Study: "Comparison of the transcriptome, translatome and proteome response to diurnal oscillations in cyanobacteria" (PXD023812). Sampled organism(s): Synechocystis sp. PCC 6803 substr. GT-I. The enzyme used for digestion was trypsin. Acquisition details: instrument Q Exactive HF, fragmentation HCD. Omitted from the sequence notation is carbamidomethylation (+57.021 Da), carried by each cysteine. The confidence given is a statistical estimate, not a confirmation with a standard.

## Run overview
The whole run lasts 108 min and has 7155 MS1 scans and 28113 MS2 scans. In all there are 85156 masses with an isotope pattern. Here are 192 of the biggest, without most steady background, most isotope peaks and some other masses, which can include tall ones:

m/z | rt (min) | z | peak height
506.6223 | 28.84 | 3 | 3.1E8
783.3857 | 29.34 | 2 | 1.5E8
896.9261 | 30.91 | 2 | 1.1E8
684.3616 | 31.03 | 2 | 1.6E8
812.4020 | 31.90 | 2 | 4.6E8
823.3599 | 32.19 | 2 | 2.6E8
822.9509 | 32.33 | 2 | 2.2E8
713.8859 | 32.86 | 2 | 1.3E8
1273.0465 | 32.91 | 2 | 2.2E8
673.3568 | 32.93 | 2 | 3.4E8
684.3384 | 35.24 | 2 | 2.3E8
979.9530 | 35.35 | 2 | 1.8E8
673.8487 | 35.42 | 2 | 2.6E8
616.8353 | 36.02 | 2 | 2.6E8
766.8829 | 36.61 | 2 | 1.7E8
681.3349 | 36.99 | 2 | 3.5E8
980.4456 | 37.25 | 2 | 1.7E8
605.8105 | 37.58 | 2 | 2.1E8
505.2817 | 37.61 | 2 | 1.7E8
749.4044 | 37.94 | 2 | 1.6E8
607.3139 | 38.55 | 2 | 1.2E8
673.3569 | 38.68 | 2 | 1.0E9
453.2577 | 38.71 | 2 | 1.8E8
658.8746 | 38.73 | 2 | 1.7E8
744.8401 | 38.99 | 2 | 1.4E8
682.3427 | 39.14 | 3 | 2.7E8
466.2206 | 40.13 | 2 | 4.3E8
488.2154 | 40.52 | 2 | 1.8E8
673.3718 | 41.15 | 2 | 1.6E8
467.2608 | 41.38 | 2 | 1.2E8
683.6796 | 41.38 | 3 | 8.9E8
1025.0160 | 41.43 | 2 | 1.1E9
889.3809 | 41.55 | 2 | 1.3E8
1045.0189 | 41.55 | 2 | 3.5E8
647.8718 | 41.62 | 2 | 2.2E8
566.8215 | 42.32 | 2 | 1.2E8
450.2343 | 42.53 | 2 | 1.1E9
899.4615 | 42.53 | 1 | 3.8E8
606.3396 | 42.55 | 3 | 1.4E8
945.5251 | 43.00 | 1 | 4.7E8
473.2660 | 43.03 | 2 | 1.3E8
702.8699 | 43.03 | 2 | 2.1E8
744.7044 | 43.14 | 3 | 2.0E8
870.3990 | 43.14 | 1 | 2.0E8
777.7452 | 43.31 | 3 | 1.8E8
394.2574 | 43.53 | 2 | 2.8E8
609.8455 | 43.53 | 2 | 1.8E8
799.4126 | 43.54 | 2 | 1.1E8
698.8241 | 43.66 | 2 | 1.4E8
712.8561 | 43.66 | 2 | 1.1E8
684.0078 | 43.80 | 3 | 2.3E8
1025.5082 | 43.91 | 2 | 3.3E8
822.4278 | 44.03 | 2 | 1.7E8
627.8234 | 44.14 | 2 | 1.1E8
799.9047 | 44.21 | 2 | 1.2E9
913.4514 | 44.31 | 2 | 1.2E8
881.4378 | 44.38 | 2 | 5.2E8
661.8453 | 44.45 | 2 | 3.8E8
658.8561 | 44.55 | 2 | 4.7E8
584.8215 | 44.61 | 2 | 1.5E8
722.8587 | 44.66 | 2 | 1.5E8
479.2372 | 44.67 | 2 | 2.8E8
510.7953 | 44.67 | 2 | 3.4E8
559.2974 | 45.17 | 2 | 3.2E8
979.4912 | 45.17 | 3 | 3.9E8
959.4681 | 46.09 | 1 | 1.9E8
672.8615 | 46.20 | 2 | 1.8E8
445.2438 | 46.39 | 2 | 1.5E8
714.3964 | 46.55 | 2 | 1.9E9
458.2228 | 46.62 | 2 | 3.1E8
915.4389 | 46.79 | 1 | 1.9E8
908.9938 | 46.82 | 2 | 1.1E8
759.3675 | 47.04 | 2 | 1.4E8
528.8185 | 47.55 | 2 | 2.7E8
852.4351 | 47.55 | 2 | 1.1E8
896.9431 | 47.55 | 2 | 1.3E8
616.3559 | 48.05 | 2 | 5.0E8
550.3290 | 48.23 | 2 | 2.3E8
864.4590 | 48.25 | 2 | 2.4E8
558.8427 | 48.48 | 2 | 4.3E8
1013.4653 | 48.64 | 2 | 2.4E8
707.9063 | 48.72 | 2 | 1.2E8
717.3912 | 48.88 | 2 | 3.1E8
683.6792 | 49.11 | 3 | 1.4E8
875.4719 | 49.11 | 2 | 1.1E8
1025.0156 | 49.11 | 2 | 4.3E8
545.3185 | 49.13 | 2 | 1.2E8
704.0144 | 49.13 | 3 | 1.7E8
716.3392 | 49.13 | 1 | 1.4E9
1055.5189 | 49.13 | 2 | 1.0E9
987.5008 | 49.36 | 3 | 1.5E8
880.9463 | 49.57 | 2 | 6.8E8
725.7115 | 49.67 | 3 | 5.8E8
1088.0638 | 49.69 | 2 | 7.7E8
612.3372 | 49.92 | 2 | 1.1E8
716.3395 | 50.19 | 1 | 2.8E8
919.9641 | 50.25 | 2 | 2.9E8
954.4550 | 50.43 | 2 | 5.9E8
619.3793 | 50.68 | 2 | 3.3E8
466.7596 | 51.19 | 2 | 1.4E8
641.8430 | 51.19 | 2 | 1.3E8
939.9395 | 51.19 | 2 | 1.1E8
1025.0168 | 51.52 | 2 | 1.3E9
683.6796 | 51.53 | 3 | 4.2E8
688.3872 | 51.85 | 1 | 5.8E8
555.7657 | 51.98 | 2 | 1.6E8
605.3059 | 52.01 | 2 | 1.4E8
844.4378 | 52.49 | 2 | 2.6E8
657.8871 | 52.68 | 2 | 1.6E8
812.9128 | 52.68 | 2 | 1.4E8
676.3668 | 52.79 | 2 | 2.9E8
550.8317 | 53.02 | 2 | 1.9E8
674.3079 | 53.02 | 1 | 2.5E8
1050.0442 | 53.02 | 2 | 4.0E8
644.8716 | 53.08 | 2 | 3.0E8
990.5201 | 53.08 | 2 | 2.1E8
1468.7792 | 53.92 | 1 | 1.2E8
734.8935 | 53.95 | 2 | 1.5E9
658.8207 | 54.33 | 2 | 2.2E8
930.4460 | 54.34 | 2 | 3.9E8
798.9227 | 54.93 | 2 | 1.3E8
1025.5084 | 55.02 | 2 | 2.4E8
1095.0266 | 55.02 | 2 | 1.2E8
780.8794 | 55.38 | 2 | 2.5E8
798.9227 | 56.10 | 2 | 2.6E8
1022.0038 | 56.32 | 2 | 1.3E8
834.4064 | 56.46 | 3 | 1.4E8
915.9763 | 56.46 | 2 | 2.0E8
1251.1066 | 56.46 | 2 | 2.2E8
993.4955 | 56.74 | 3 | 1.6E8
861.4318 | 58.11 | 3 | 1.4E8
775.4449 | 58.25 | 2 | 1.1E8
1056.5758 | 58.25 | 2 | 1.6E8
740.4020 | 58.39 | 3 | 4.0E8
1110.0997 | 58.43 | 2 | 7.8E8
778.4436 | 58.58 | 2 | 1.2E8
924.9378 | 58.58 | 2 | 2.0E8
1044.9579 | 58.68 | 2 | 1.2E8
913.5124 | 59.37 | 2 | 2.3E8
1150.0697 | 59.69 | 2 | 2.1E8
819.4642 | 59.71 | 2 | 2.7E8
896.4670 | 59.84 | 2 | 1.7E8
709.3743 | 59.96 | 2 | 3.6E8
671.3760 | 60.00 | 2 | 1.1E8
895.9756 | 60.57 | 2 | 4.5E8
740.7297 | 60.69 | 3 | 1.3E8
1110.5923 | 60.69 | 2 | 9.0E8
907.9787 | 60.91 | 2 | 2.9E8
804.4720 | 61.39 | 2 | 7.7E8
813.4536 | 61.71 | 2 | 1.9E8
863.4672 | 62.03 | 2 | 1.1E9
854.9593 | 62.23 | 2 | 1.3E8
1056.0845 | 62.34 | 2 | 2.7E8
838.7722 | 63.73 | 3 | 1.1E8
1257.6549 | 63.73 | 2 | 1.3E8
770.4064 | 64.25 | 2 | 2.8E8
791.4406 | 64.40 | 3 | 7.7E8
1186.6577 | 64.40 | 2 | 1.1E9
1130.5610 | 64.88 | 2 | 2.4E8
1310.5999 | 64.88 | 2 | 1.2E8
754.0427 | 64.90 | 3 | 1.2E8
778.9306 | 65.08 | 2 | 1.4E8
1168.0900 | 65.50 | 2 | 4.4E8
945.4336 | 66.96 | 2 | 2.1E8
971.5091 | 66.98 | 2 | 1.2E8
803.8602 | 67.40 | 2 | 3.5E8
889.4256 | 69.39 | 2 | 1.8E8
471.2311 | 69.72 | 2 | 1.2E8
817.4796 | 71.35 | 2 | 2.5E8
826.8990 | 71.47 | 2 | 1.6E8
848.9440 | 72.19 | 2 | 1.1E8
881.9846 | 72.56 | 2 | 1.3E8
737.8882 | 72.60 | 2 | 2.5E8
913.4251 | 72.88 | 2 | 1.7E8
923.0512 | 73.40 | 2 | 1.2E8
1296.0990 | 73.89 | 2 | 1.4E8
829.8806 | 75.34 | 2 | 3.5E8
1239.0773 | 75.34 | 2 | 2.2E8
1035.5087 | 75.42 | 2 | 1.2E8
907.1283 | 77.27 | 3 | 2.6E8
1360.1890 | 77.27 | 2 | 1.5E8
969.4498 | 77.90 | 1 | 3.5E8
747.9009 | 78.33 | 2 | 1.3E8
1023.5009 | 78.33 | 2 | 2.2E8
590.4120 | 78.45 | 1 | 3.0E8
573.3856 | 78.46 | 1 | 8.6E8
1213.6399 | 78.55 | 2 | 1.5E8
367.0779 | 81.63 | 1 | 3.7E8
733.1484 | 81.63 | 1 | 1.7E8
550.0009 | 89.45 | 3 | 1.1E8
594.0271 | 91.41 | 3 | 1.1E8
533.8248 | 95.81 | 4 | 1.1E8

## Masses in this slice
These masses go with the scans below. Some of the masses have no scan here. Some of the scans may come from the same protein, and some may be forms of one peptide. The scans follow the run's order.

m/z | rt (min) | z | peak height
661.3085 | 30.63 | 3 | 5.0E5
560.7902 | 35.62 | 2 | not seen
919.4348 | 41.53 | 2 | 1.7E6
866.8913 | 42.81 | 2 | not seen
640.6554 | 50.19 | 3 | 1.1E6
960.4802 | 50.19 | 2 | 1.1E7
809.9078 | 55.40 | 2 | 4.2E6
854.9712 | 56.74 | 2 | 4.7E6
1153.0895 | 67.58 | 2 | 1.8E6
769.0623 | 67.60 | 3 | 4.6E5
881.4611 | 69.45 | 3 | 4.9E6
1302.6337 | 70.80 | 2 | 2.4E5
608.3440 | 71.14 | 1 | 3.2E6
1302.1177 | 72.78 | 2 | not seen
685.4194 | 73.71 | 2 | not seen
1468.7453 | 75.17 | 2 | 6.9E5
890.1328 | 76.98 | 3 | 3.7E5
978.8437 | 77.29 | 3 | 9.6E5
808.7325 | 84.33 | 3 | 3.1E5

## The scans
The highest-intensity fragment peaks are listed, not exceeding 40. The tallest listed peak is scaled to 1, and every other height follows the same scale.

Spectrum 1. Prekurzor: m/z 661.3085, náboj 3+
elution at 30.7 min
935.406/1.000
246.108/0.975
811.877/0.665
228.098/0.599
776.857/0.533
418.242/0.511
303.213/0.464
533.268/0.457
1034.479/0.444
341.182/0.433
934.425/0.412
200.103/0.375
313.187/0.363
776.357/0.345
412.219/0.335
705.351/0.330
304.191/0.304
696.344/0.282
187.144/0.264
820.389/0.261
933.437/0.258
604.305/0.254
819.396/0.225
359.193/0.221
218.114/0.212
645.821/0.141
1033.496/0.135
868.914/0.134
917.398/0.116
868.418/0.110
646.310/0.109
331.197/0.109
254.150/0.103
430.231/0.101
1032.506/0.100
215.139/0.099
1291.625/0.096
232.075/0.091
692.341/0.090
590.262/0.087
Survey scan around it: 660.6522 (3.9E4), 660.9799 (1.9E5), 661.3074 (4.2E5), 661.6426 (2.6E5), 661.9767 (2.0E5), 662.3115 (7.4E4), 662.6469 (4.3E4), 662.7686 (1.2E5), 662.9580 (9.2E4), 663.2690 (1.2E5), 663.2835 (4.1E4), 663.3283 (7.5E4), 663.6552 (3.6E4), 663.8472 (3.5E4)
Interpreted peaks: none made
Peptide matches: no reliable match

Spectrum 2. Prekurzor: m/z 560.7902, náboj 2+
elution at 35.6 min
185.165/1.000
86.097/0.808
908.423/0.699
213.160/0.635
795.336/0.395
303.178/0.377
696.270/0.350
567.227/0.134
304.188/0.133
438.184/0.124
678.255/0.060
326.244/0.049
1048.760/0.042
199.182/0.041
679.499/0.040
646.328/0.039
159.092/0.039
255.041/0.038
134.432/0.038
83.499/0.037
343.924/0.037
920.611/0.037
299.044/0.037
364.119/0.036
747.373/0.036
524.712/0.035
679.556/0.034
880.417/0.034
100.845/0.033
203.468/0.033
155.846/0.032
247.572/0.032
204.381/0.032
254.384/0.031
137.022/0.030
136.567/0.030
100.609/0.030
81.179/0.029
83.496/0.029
Interpreted peaks: 438.184 y3, 567.227 y4, 696.270 y5, 795.336 y6, 908.423 y7, 213.160 b2, 326.244 b3, 678.255 y5-H2O, 185.165 a2, 86.097 imm. L/I
Peptide matches:
#1 VIIVEECMK (99%)
Protein: Pyruvate dehydrogenase E1 beta subunit (pdhB, P73405)

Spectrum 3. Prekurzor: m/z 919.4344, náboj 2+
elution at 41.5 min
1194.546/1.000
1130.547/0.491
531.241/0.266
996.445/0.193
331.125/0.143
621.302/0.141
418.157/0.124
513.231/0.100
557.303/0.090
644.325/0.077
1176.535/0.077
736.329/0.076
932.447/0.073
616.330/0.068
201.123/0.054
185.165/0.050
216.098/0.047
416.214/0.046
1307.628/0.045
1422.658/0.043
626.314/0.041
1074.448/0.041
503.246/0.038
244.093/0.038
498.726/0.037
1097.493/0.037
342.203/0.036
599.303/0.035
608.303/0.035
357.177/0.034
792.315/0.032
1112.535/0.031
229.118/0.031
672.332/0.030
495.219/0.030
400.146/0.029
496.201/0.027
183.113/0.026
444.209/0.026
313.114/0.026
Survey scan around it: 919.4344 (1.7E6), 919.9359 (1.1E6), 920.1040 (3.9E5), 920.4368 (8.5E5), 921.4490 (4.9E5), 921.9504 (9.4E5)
Interpreted peaks: 621.302 y5, 736.329 y6, 996.445 y8, 498.726 y8²⁺, 1097.493 y9, 1194.546 y10, 1307.628 y11, 1422.658 y12, 201.123 b2, 416.214 b4, 531.241 b5, 644.325 b6, 557.303 y5-CH4SO, 672.332 y6-CH4SO, 932.447 y8-CH4SO, 1130.547 y10-CH4SO, 1176.535 y10-H2O, 183.113 b2-H2O, 513.231 b5-H2O, 626.314 b6-H2O, 503.246 a5, 616.330 a6, 216.098 int SQ, 229.118 int DI, 244.093 int QD, 313.114 int SQD-H2O, 331.125 int SQD, 357.177 int QDI, 418.157 int SSQD, 444.209 int SQDI
Peptide matches:
#1 LSSQDIPTPYN[Deamidated]GM[Oxidation]LER (99%)
Protein: Pyruvate dehydrogenase E1 beta subunit (pdhB, P73405)

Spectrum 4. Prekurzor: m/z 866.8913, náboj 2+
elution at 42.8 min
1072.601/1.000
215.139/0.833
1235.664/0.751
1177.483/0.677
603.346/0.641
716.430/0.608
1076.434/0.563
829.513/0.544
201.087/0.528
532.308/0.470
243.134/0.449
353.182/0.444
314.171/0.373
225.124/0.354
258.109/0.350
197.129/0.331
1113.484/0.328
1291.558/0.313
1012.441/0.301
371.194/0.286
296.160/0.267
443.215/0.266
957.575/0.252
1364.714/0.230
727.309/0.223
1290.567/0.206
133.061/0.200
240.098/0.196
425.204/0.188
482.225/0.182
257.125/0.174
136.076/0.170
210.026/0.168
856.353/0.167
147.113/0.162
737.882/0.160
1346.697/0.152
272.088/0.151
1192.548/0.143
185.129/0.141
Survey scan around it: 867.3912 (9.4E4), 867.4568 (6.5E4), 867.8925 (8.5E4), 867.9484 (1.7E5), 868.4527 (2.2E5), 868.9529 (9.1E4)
Interpreted peaks: 147.113 y1, 727.309 y6, 856.353 y7, 1076.434 y9, 1177.483 y10, 1290.567 y11, 243.134 b2, 314.171 b3, 443.215 b4, 1012.441 y9-CH4SO, 1113.484 y10-CH4SO, 225.124 b2-H2O, 296.160 b3-H2O, 425.204 b4-H2O, 215.139 a2, 136.076 imm. Y
Peptide matches:
#1 ELAELTGYEGNM[Oxidation]DFK (99%)
Protein: Slr0565 protein (slr0565, Q55392)
Probable co-eluting peptide: EIQQYNQILASQGLK [z=2] - 371.194 b3, 532.308 y5, 603.346 y6, 716.430 y7, 829.513 y8, 957.575 y9

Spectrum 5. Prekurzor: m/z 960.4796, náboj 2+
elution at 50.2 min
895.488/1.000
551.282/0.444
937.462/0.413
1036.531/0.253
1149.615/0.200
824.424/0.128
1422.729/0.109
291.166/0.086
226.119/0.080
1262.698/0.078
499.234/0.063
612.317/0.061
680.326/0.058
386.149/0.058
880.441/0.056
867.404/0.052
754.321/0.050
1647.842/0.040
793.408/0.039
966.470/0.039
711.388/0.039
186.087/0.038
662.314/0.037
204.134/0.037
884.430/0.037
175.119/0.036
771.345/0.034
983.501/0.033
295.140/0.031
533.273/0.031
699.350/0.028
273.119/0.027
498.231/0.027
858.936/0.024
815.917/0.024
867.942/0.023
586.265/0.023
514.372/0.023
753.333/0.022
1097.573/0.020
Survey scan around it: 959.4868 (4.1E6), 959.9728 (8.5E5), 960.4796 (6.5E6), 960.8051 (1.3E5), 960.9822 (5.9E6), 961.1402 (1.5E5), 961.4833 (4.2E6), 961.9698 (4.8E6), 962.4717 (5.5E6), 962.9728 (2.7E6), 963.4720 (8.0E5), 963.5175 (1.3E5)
Interpreted peaks: 204.134 y2, 291.166 y3, 551.282 y5, 680.326 y6, 793.408 y7, 880.441 y8, 937.462 y9, 1036.531 y10, 1149.615 y11, 1262.698 y12, 1422.729 y13, 1647.842 y15, 824.424 y15²⁺, 867.942 y16²⁺, 186.087 b2, 273.119 b3, 498.231 b5, 771.345 b7, 884.430 b8, 983.501 b9, 533.273 y5-H2O, 662.314 y6-H2O, 815.917 y15-NH3²⁺, 858.936 y16-H2O²⁺, 753.333 b7-H2O, 754.321 b7-NH3, 867.404 b8-NH3, 966.470 b9-NH3, 226.119 int PQ, 386.149 int PQC, 499.234 int PQCL, 612.317 int PQCLL, 711.388 int PQCLLV
Peptide matches:
#1 ANSPQCLLVGSLEPYSGK (99%)
Protein: Uncharacterized protein slr0039 (slr0039, Q55458)

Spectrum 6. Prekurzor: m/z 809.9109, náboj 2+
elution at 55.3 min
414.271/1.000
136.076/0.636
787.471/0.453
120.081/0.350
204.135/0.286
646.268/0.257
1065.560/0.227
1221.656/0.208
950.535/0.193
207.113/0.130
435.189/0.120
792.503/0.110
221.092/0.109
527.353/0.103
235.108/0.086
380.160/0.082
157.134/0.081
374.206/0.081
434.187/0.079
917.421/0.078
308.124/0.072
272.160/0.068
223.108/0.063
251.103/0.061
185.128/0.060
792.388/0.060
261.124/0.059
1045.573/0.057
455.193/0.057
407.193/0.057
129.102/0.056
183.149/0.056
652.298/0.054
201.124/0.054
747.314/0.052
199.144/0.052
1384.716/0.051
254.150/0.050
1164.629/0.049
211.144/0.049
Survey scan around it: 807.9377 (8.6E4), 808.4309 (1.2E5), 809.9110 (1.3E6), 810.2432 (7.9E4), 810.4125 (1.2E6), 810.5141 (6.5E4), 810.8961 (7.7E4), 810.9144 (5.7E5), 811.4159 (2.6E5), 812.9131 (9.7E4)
Interpreted peaks: 204.135 y2, 414.271 y4, 527.353 y5, 787.471 y7, 950.535 y8, 1065.560 y9, 1164.629 y10, 1221.656 y11, 1384.716 y12, 235.108 b2, 455.193 b4, 129.102 y1-H2O, 380.160 b3-H2O, 207.113 a2, 183.149 int LP-CO, 211.144 int LP, 221.092 int YG, 223.108 int SY-CO, 251.103 int SY, 261.124 int YP, 308.124 int SYG, 374.206 int PYL, 407.193 int SYGV, 435.189 int YGVD, 120.081 imm. F, 136.076 imm. Y
Peptide matches:
#1 FSYGVDYPYLPIGK (99%)
Protein: UDP-3-O-acyl-N-acetylglucosamine deacetylase (lpxC, P72988)

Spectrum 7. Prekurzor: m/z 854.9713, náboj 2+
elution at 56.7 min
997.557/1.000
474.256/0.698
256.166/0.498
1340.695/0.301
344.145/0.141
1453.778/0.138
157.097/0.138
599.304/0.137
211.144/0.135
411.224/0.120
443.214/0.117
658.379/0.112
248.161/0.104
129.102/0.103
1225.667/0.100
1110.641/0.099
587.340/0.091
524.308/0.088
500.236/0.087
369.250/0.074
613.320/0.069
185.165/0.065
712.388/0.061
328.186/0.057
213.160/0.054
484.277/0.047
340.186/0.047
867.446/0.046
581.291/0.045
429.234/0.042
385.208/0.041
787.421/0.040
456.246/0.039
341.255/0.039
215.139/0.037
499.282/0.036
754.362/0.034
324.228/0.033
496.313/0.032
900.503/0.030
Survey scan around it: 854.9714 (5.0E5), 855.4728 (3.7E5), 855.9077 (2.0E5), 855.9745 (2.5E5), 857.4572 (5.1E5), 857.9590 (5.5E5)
Interpreted peaks: 248.161 y2, 474.256 y4, 587.340 y5, 658.379 y6, 787.421 y7, 900.503 y8, 997.557 y9, 499.282 y9²⁺, 1110.641 y10, 1225.667 y11, 1340.695 y12, 1453.778 y13, 157.097 b2, 256.166 b3, 369.250 b4, 484.277 b5, 599.304 b6, 712.388 b7, 456.246 y4-H2O, 581.291 b6-H2O, 129.102 a2, 341.255 a4, 185.165 int VI-CO, 211.144 int IP, 213.160 int VI, 324.228 int IPL, 328.186 int VIN[Deamidated], 340.186 int PLE, 344.145 int IN[Deamidated]D, 411.224 int PLEA, 443.214 int VIN[Deamidated]D, 524.308 int PLEAL
Peptide matches:
#1 GVVIN[Deamidated]DIPLEALPETK (99%)
Protein: Uncharacterized protein slr0039 (slr0039, Q55458)

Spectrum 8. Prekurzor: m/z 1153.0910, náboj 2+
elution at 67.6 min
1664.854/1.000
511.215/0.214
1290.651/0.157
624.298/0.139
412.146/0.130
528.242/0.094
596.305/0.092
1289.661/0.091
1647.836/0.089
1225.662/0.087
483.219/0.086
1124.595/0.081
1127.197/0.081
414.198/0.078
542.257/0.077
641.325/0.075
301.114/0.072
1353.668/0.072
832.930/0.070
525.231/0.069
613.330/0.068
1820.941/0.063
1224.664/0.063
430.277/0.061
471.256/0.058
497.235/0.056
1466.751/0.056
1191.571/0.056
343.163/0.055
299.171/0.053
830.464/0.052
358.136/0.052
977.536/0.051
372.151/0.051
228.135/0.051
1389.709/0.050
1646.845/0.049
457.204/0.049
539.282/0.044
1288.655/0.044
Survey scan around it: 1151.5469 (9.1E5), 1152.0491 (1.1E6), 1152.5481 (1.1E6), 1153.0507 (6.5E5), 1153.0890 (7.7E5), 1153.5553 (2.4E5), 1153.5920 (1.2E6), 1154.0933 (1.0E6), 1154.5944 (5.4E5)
Interpreted peaks: 830.464 y7, 977.536 y8, 1124.595 y9, 1353.668 y11, 1466.751 y12, 1664.854 y14, 832.930 y14²⁺, 1820.941 y16, 299.171 b3, 414.198 b4, 542.257 b6, 641.325 b7, 1646.845 y14-H2O, 1647.836 y14-NH3, 525.231 b6-NH3, 624.298 b7-NH3, 613.330 a7, 228.135 int LN, 301.114 int AND, 343.163 int LND, 358.136 int NDAG, 372.151 int ANDA
Peptide matches:
#1 IANDAGVPTLNDFFNLEVVEK (99%)
Protein: Slr1763 protein (slr1763, P73040)

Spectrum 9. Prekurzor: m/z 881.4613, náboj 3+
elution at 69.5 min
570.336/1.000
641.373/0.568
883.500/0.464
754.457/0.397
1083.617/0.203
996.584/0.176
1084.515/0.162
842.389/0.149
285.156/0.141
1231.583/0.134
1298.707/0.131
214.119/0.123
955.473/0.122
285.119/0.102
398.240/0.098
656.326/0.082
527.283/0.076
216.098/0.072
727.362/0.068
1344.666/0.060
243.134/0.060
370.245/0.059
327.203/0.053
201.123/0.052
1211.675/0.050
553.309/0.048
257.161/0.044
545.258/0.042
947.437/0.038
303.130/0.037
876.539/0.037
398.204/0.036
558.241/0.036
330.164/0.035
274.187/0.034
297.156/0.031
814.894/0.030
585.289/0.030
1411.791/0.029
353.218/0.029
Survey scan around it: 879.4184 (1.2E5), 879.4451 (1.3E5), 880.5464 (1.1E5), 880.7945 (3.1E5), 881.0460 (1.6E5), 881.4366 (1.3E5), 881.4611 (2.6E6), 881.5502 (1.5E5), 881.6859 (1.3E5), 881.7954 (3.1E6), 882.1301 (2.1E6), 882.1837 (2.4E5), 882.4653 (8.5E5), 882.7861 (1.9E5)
Interpreted peaks: 274.187 y2, 570.336 y5, 641.373 y6, 754.457 y7, 883.500 y8, 996.584 y9, 1083.617 y10, 1211.675 y11, 1298.707 y12, 1411.791 y13, 214.119 b3, 285.156 b4, 398.240 b5, 527.283 b6, 656.326 b7, 727.362 b8, 842.389 b9, 955.473 b10, 1084.515 b11, 1231.583 b12, 1344.666 b13, 257.161 y2-NH3, 553.309 y5-NH3, 370.245 a5, 201.123 int IS, 216.098 int SQ, 243.134 int LE, 285.119 int SQS-H2O, 297.156 int PAQ, 303.130 int SQS, 327.203 int AAAL, 330.164 int SLE, 353.218 int LAPA
Peptide matches:
#1 AAAALEEADIEFISQSLELAPAQVR (99%)
Protein: Uncharacterized protein slr0039 (slr0039, Q55458)

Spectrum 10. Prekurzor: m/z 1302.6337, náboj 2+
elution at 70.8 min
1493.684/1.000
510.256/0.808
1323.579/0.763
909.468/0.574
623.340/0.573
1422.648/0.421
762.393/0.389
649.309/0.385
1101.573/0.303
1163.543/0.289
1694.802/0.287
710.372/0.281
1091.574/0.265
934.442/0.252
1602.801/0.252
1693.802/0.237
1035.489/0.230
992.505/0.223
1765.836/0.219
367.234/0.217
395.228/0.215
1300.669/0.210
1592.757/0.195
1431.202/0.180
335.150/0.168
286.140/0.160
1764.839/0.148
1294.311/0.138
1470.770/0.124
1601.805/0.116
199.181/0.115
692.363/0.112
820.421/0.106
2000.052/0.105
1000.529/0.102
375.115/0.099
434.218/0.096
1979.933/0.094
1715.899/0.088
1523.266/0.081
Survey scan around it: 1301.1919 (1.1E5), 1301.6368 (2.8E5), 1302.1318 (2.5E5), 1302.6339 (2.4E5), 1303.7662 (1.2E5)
Interpreted peaks: 1694.802 y15-H2O
Peptide matches:
#1 FDIVDTVTM[Oxidation]EDMQGMSLSDVLLK picked at isotope +1 (25%)
#2 FDIVDTVTMEDM[Oxidation]QGMSLSDVLLK picked at isotope +1 (20%)
#3 FDIVDTVTMEDMQGM[Oxidation]SLSDVLLK picked at isotope +1 (15%)
The site of the modification is ambiguous.
Protein: Slr0645 protein (slr0645, Q55727), if the peptide is right

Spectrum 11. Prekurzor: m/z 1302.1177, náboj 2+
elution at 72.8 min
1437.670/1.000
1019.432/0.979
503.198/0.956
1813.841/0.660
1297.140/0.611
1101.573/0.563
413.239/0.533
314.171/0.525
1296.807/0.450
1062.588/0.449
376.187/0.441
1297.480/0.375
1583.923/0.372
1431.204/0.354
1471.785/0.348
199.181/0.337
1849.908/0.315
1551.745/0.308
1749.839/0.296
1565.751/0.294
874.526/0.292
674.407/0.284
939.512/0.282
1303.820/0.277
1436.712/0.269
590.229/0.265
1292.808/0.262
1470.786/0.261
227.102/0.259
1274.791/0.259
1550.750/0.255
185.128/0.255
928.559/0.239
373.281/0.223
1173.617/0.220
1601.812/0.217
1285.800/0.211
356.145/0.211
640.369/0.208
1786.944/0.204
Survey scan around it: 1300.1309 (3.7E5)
Interpreted peaks: 373.281 y3, 674.407 y6, 874.526 y8, 1062.588 y10, 1436.712 y13, 1565.751 y14, 1813.841 y16, 376.187 b3, 1173.617 y11-NH3, 1749.839 y16-CH4SO
Peptide matches:
#1 FDIVDTVTM[Oxidation]EDMQGMSLSDVLLK (90%)
Protein: Slr0645 protein (slr0645, Q55727)

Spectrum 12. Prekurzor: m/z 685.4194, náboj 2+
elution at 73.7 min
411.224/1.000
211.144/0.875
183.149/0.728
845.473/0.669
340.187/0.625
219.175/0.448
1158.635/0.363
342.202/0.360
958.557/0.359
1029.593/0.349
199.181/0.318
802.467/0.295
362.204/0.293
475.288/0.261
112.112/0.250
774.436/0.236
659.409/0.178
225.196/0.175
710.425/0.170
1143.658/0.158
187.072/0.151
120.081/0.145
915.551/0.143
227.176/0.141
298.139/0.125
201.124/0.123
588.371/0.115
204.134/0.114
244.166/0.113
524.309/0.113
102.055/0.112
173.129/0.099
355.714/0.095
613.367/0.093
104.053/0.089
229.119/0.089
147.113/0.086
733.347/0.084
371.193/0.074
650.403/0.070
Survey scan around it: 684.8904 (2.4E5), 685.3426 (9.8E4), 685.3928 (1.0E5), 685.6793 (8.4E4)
Interpreted peaks: 147.113 y1, 204.134 y2, 802.467 y8, 915.551 y9, 1143.658 y11, 227.176 b2, 342.202 b3, 199.181 a2
Peptide matches:
#1 LLDLLGDLSLLGK (99%)
Protein: UDP-3-O-acyl-N-acetylglucosamine deacetylase (lpxC, P72988)

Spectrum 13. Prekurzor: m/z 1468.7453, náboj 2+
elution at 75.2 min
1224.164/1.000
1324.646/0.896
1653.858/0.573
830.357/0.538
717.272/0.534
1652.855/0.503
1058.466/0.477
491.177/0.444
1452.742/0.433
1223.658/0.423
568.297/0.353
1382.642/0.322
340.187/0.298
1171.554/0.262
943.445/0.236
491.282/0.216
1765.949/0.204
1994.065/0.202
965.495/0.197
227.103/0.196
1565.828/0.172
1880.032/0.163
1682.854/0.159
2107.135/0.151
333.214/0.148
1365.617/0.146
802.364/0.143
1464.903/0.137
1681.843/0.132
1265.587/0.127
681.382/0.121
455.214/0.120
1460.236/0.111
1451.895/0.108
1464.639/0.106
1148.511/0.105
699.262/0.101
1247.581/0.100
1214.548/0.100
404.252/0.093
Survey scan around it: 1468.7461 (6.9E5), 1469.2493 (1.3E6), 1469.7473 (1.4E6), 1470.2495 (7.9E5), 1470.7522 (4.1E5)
Interpreted peaks: 333.214 y3, 404.252 y4, 491.282 y5, 965.495 y9, 1324.646 y12, 1452.742 y13, 1565.828 y14, 1652.855 y15, 1765.949 y16, 1994.065 y18, 2107.135 y19, 1223.658 y22²⁺, 491.177 b4, 717.272 b6, 830.357 b7, 943.445 b8, 1058.466 b9, 1171.554 b10, 699.262 b6-H2O, 802.364 a7, 1460.236 prec-NH3²⁺, 227.103 int PE, 340.187 int PEI, 455.214 int DPEI, 568.297 int PEIID, 681.382 int PEIIDL, 1224.164 y22²⁺ isotope, 1653.858 y15 isotope
Peptide matches:
#1 [Delta:H(2)C(2)]-EGYDPEIIDLISLKPFDMETISASVK (90%)
Protein: Pyruvate dehydrogenase E1 beta subunit (pdhB, P73405)

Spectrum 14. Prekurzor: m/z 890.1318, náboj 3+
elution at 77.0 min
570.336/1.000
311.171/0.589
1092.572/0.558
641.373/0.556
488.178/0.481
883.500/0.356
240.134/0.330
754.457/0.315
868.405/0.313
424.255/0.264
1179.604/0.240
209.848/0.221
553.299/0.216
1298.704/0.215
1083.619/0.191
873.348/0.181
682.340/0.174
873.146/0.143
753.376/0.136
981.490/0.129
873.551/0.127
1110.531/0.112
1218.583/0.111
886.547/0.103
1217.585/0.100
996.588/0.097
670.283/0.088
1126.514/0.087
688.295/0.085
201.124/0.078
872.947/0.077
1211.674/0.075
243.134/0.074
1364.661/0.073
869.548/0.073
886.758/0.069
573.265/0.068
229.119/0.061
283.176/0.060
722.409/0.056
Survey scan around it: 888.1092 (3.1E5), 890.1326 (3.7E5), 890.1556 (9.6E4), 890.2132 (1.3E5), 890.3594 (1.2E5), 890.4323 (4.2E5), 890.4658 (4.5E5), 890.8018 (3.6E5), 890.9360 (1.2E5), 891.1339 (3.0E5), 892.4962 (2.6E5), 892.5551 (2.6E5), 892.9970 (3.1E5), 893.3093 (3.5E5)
Relative to scan 9, the neutral mass is about 26.01 Da heavier. Shared peaks include scan 9's y5, y6, y7, y8, y9, y10, y11 and y12. Shifted by that mass: that scan's b3 to 240.134, b4 to 311.171, b5 to 424.255, b6 to 553.299, b7 to 682.340.
Interpreted peaks: 570.336 y5, 641.373 y6, 754.457 y7, 883.500 y8, 996.588 y9, 1083.619 y10, 1211.674 y11, 1298.704 y12, 1179.604 y21²⁺, 240.134 b3, 311.171 b4, 424.255 b5, 553.299 b6, 682.340 b7, 753.376 b8, 868.405 b9, 981.490 b10, 1110.531 b11, 283.176 a4, 201.124 int IS, 229.119 int DI, 243.134 int LE
Peptide matches:
#1 [Delta:H(2)C(2)]-AAAALEEADIEFISQSLELAPAQVR (90%)
Protein: Uncharacterized protein slr0039 (slr0039, Q55458)

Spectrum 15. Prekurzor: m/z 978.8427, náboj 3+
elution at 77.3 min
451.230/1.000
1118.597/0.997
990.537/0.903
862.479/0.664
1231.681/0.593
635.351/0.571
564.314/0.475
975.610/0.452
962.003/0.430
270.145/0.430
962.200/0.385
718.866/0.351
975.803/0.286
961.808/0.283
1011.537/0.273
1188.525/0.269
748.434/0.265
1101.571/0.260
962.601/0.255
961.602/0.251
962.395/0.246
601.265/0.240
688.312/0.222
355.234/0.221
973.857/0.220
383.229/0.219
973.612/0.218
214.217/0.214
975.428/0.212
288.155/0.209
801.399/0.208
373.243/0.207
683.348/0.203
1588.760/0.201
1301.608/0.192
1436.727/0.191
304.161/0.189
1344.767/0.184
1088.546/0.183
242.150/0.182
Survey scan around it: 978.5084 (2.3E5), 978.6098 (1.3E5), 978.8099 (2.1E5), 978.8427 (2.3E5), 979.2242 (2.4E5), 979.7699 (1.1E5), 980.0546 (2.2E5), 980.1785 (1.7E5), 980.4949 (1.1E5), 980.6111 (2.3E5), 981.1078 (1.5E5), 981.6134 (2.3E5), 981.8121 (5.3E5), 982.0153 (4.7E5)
Interpreted peaks: 304.161 y2, 451.230 y3, 564.314 y4, 635.351 y5, 748.434 y6, 862.479 y7, 990.537 y8, 1118.597 y9, 1231.681 y10, 1344.767 y11, 288.155 b3, 1088.546 b10, 1588.760 b14, 1101.571 y9-NH3, 270.145 b3-H2O, 383.229 b4-H2O, 242.150 int LQ, 355.234 int LLQ, 688.312 int PSPCFV
Peptide matches:
#1 LSSLPSPCFVLEEELLQQNLAIFER picked at isotope +2 (99%)
Protein: Carboxyaminopropylagmatine decarboxylase (sll0873, P73562)

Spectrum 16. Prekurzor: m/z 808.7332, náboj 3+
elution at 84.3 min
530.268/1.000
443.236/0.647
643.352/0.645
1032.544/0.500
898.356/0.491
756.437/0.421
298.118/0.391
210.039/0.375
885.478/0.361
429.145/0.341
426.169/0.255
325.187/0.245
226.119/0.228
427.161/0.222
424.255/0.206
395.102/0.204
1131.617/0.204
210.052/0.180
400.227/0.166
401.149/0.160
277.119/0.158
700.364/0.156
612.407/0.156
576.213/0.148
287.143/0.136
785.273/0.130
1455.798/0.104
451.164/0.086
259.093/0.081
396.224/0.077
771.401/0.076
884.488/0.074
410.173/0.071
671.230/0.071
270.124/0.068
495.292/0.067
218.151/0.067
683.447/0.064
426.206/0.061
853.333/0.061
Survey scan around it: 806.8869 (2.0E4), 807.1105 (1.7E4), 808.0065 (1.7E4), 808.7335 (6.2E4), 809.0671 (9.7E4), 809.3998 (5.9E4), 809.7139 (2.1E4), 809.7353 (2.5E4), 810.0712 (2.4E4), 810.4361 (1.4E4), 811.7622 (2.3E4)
Interpreted peaks: 443.236 y4, 530.268 y5, 643.352 y6, 756.437 y7, 885.478 y8, 1032.544 y9, 1131.617 y10, 1455.798 y13, 298.118 b2, 427.161 b3, 671.230 b5, 785.273 b6, 898.356 b7, 426.206 y4-NH3, 270.124 a2, 226.119 int PQ, 259.093 int EE, 277.119 int FE, 325.187 int PQV, 396.224 int NIAP, 424.255 int PQVV, 700.364 int PQVVFE
Peptide matches:
#1 [Gln->pyro-Glu]-QWEEDNIAPQVVFEILSPGNR (99%)
Protein: Sll1461 protein (sll1461, P73439)

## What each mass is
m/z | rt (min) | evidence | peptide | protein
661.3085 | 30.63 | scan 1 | unknown | -
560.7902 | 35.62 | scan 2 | VIIVEECMK | pdhB
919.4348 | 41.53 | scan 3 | LSSQDIPTPYN[Deamidated]GM[Oxidation]LER | pdhB
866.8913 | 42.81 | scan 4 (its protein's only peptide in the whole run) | ELAELTGYEGNM[Oxidation]DFK | Slr0565 protein (Q55392) (rests on one peptide)
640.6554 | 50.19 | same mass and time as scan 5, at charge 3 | ANSPQCLLVGSLEPYSGK | slr0039
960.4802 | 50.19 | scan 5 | ANSPQCLLVGSLEPYSGK | slr0039
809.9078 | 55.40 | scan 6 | FSYGVDYPYLPIGK | lpxC
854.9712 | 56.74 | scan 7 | GVVIN[Deamidated]DIPLEALPETK | slr0039
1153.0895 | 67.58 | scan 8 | IANDAGVPTLNDFFNLEVVEK | Slr1763 protein (P73040)
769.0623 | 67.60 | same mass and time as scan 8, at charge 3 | IANDAGVPTLNDFFNLEVVEK | Slr1763 protein (P73040)
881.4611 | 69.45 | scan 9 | AAAALEEADIEFISQSLELAPAQVR | slr0039
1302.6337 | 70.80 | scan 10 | FDIVDTVTM[Oxidation]EDMQGMSLSDVLLK picked at isotope +1 (only a guess) | Slr0645 protein (Q55727), if the peptide is right
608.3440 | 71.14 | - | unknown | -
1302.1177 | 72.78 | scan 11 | FDIVDTVTM[Oxidation]EDMQGMSLSDVLLK | Slr0645 protein (Q55727)
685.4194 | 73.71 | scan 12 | LLDLLGDLSLLGK | lpxC
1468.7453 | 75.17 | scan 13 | [Delta:H(2)C(2)]-EGYDPEIIDLISLKPFDMETISASVK | pdhB
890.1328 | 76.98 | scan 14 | [Delta:H(2)C(2)]-AAAALEEADIEFISQSLELAPAQVR | slr0039
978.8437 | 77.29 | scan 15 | LSSLPSPCFVLEEELLQQNLAIFER picked at isotope +2 | sll0873
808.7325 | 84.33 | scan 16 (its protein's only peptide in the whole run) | [Gln->pyro-Glu]-QWEEDNIAPQVVFEILSPGNR | Sll1461 protein (P73439) (rests on one peptide)

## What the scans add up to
- Scans 2, 3 and 13: 3 peptides of Pyruvate dehydrogenase E1 beta subunit (pdhB, P73405). These scans cover residues 226-251, 256-264 and 291-306 of its 324 residues.
- Scans 5, 7, 9 and 14: 3 peptides of Uncharacterized protein slr0039 (slr0039, Q55458). These scans cover residues 2-19, 50-74 and 170-185 of its 357 residues.
- Scans 6 and 12: 2 peptides of UDP-3-O-acyl-N-acetylglucosamine deacetylase (lpxC, P72988). These scans cover residues 154-167 and 236-248 of its 276 residues.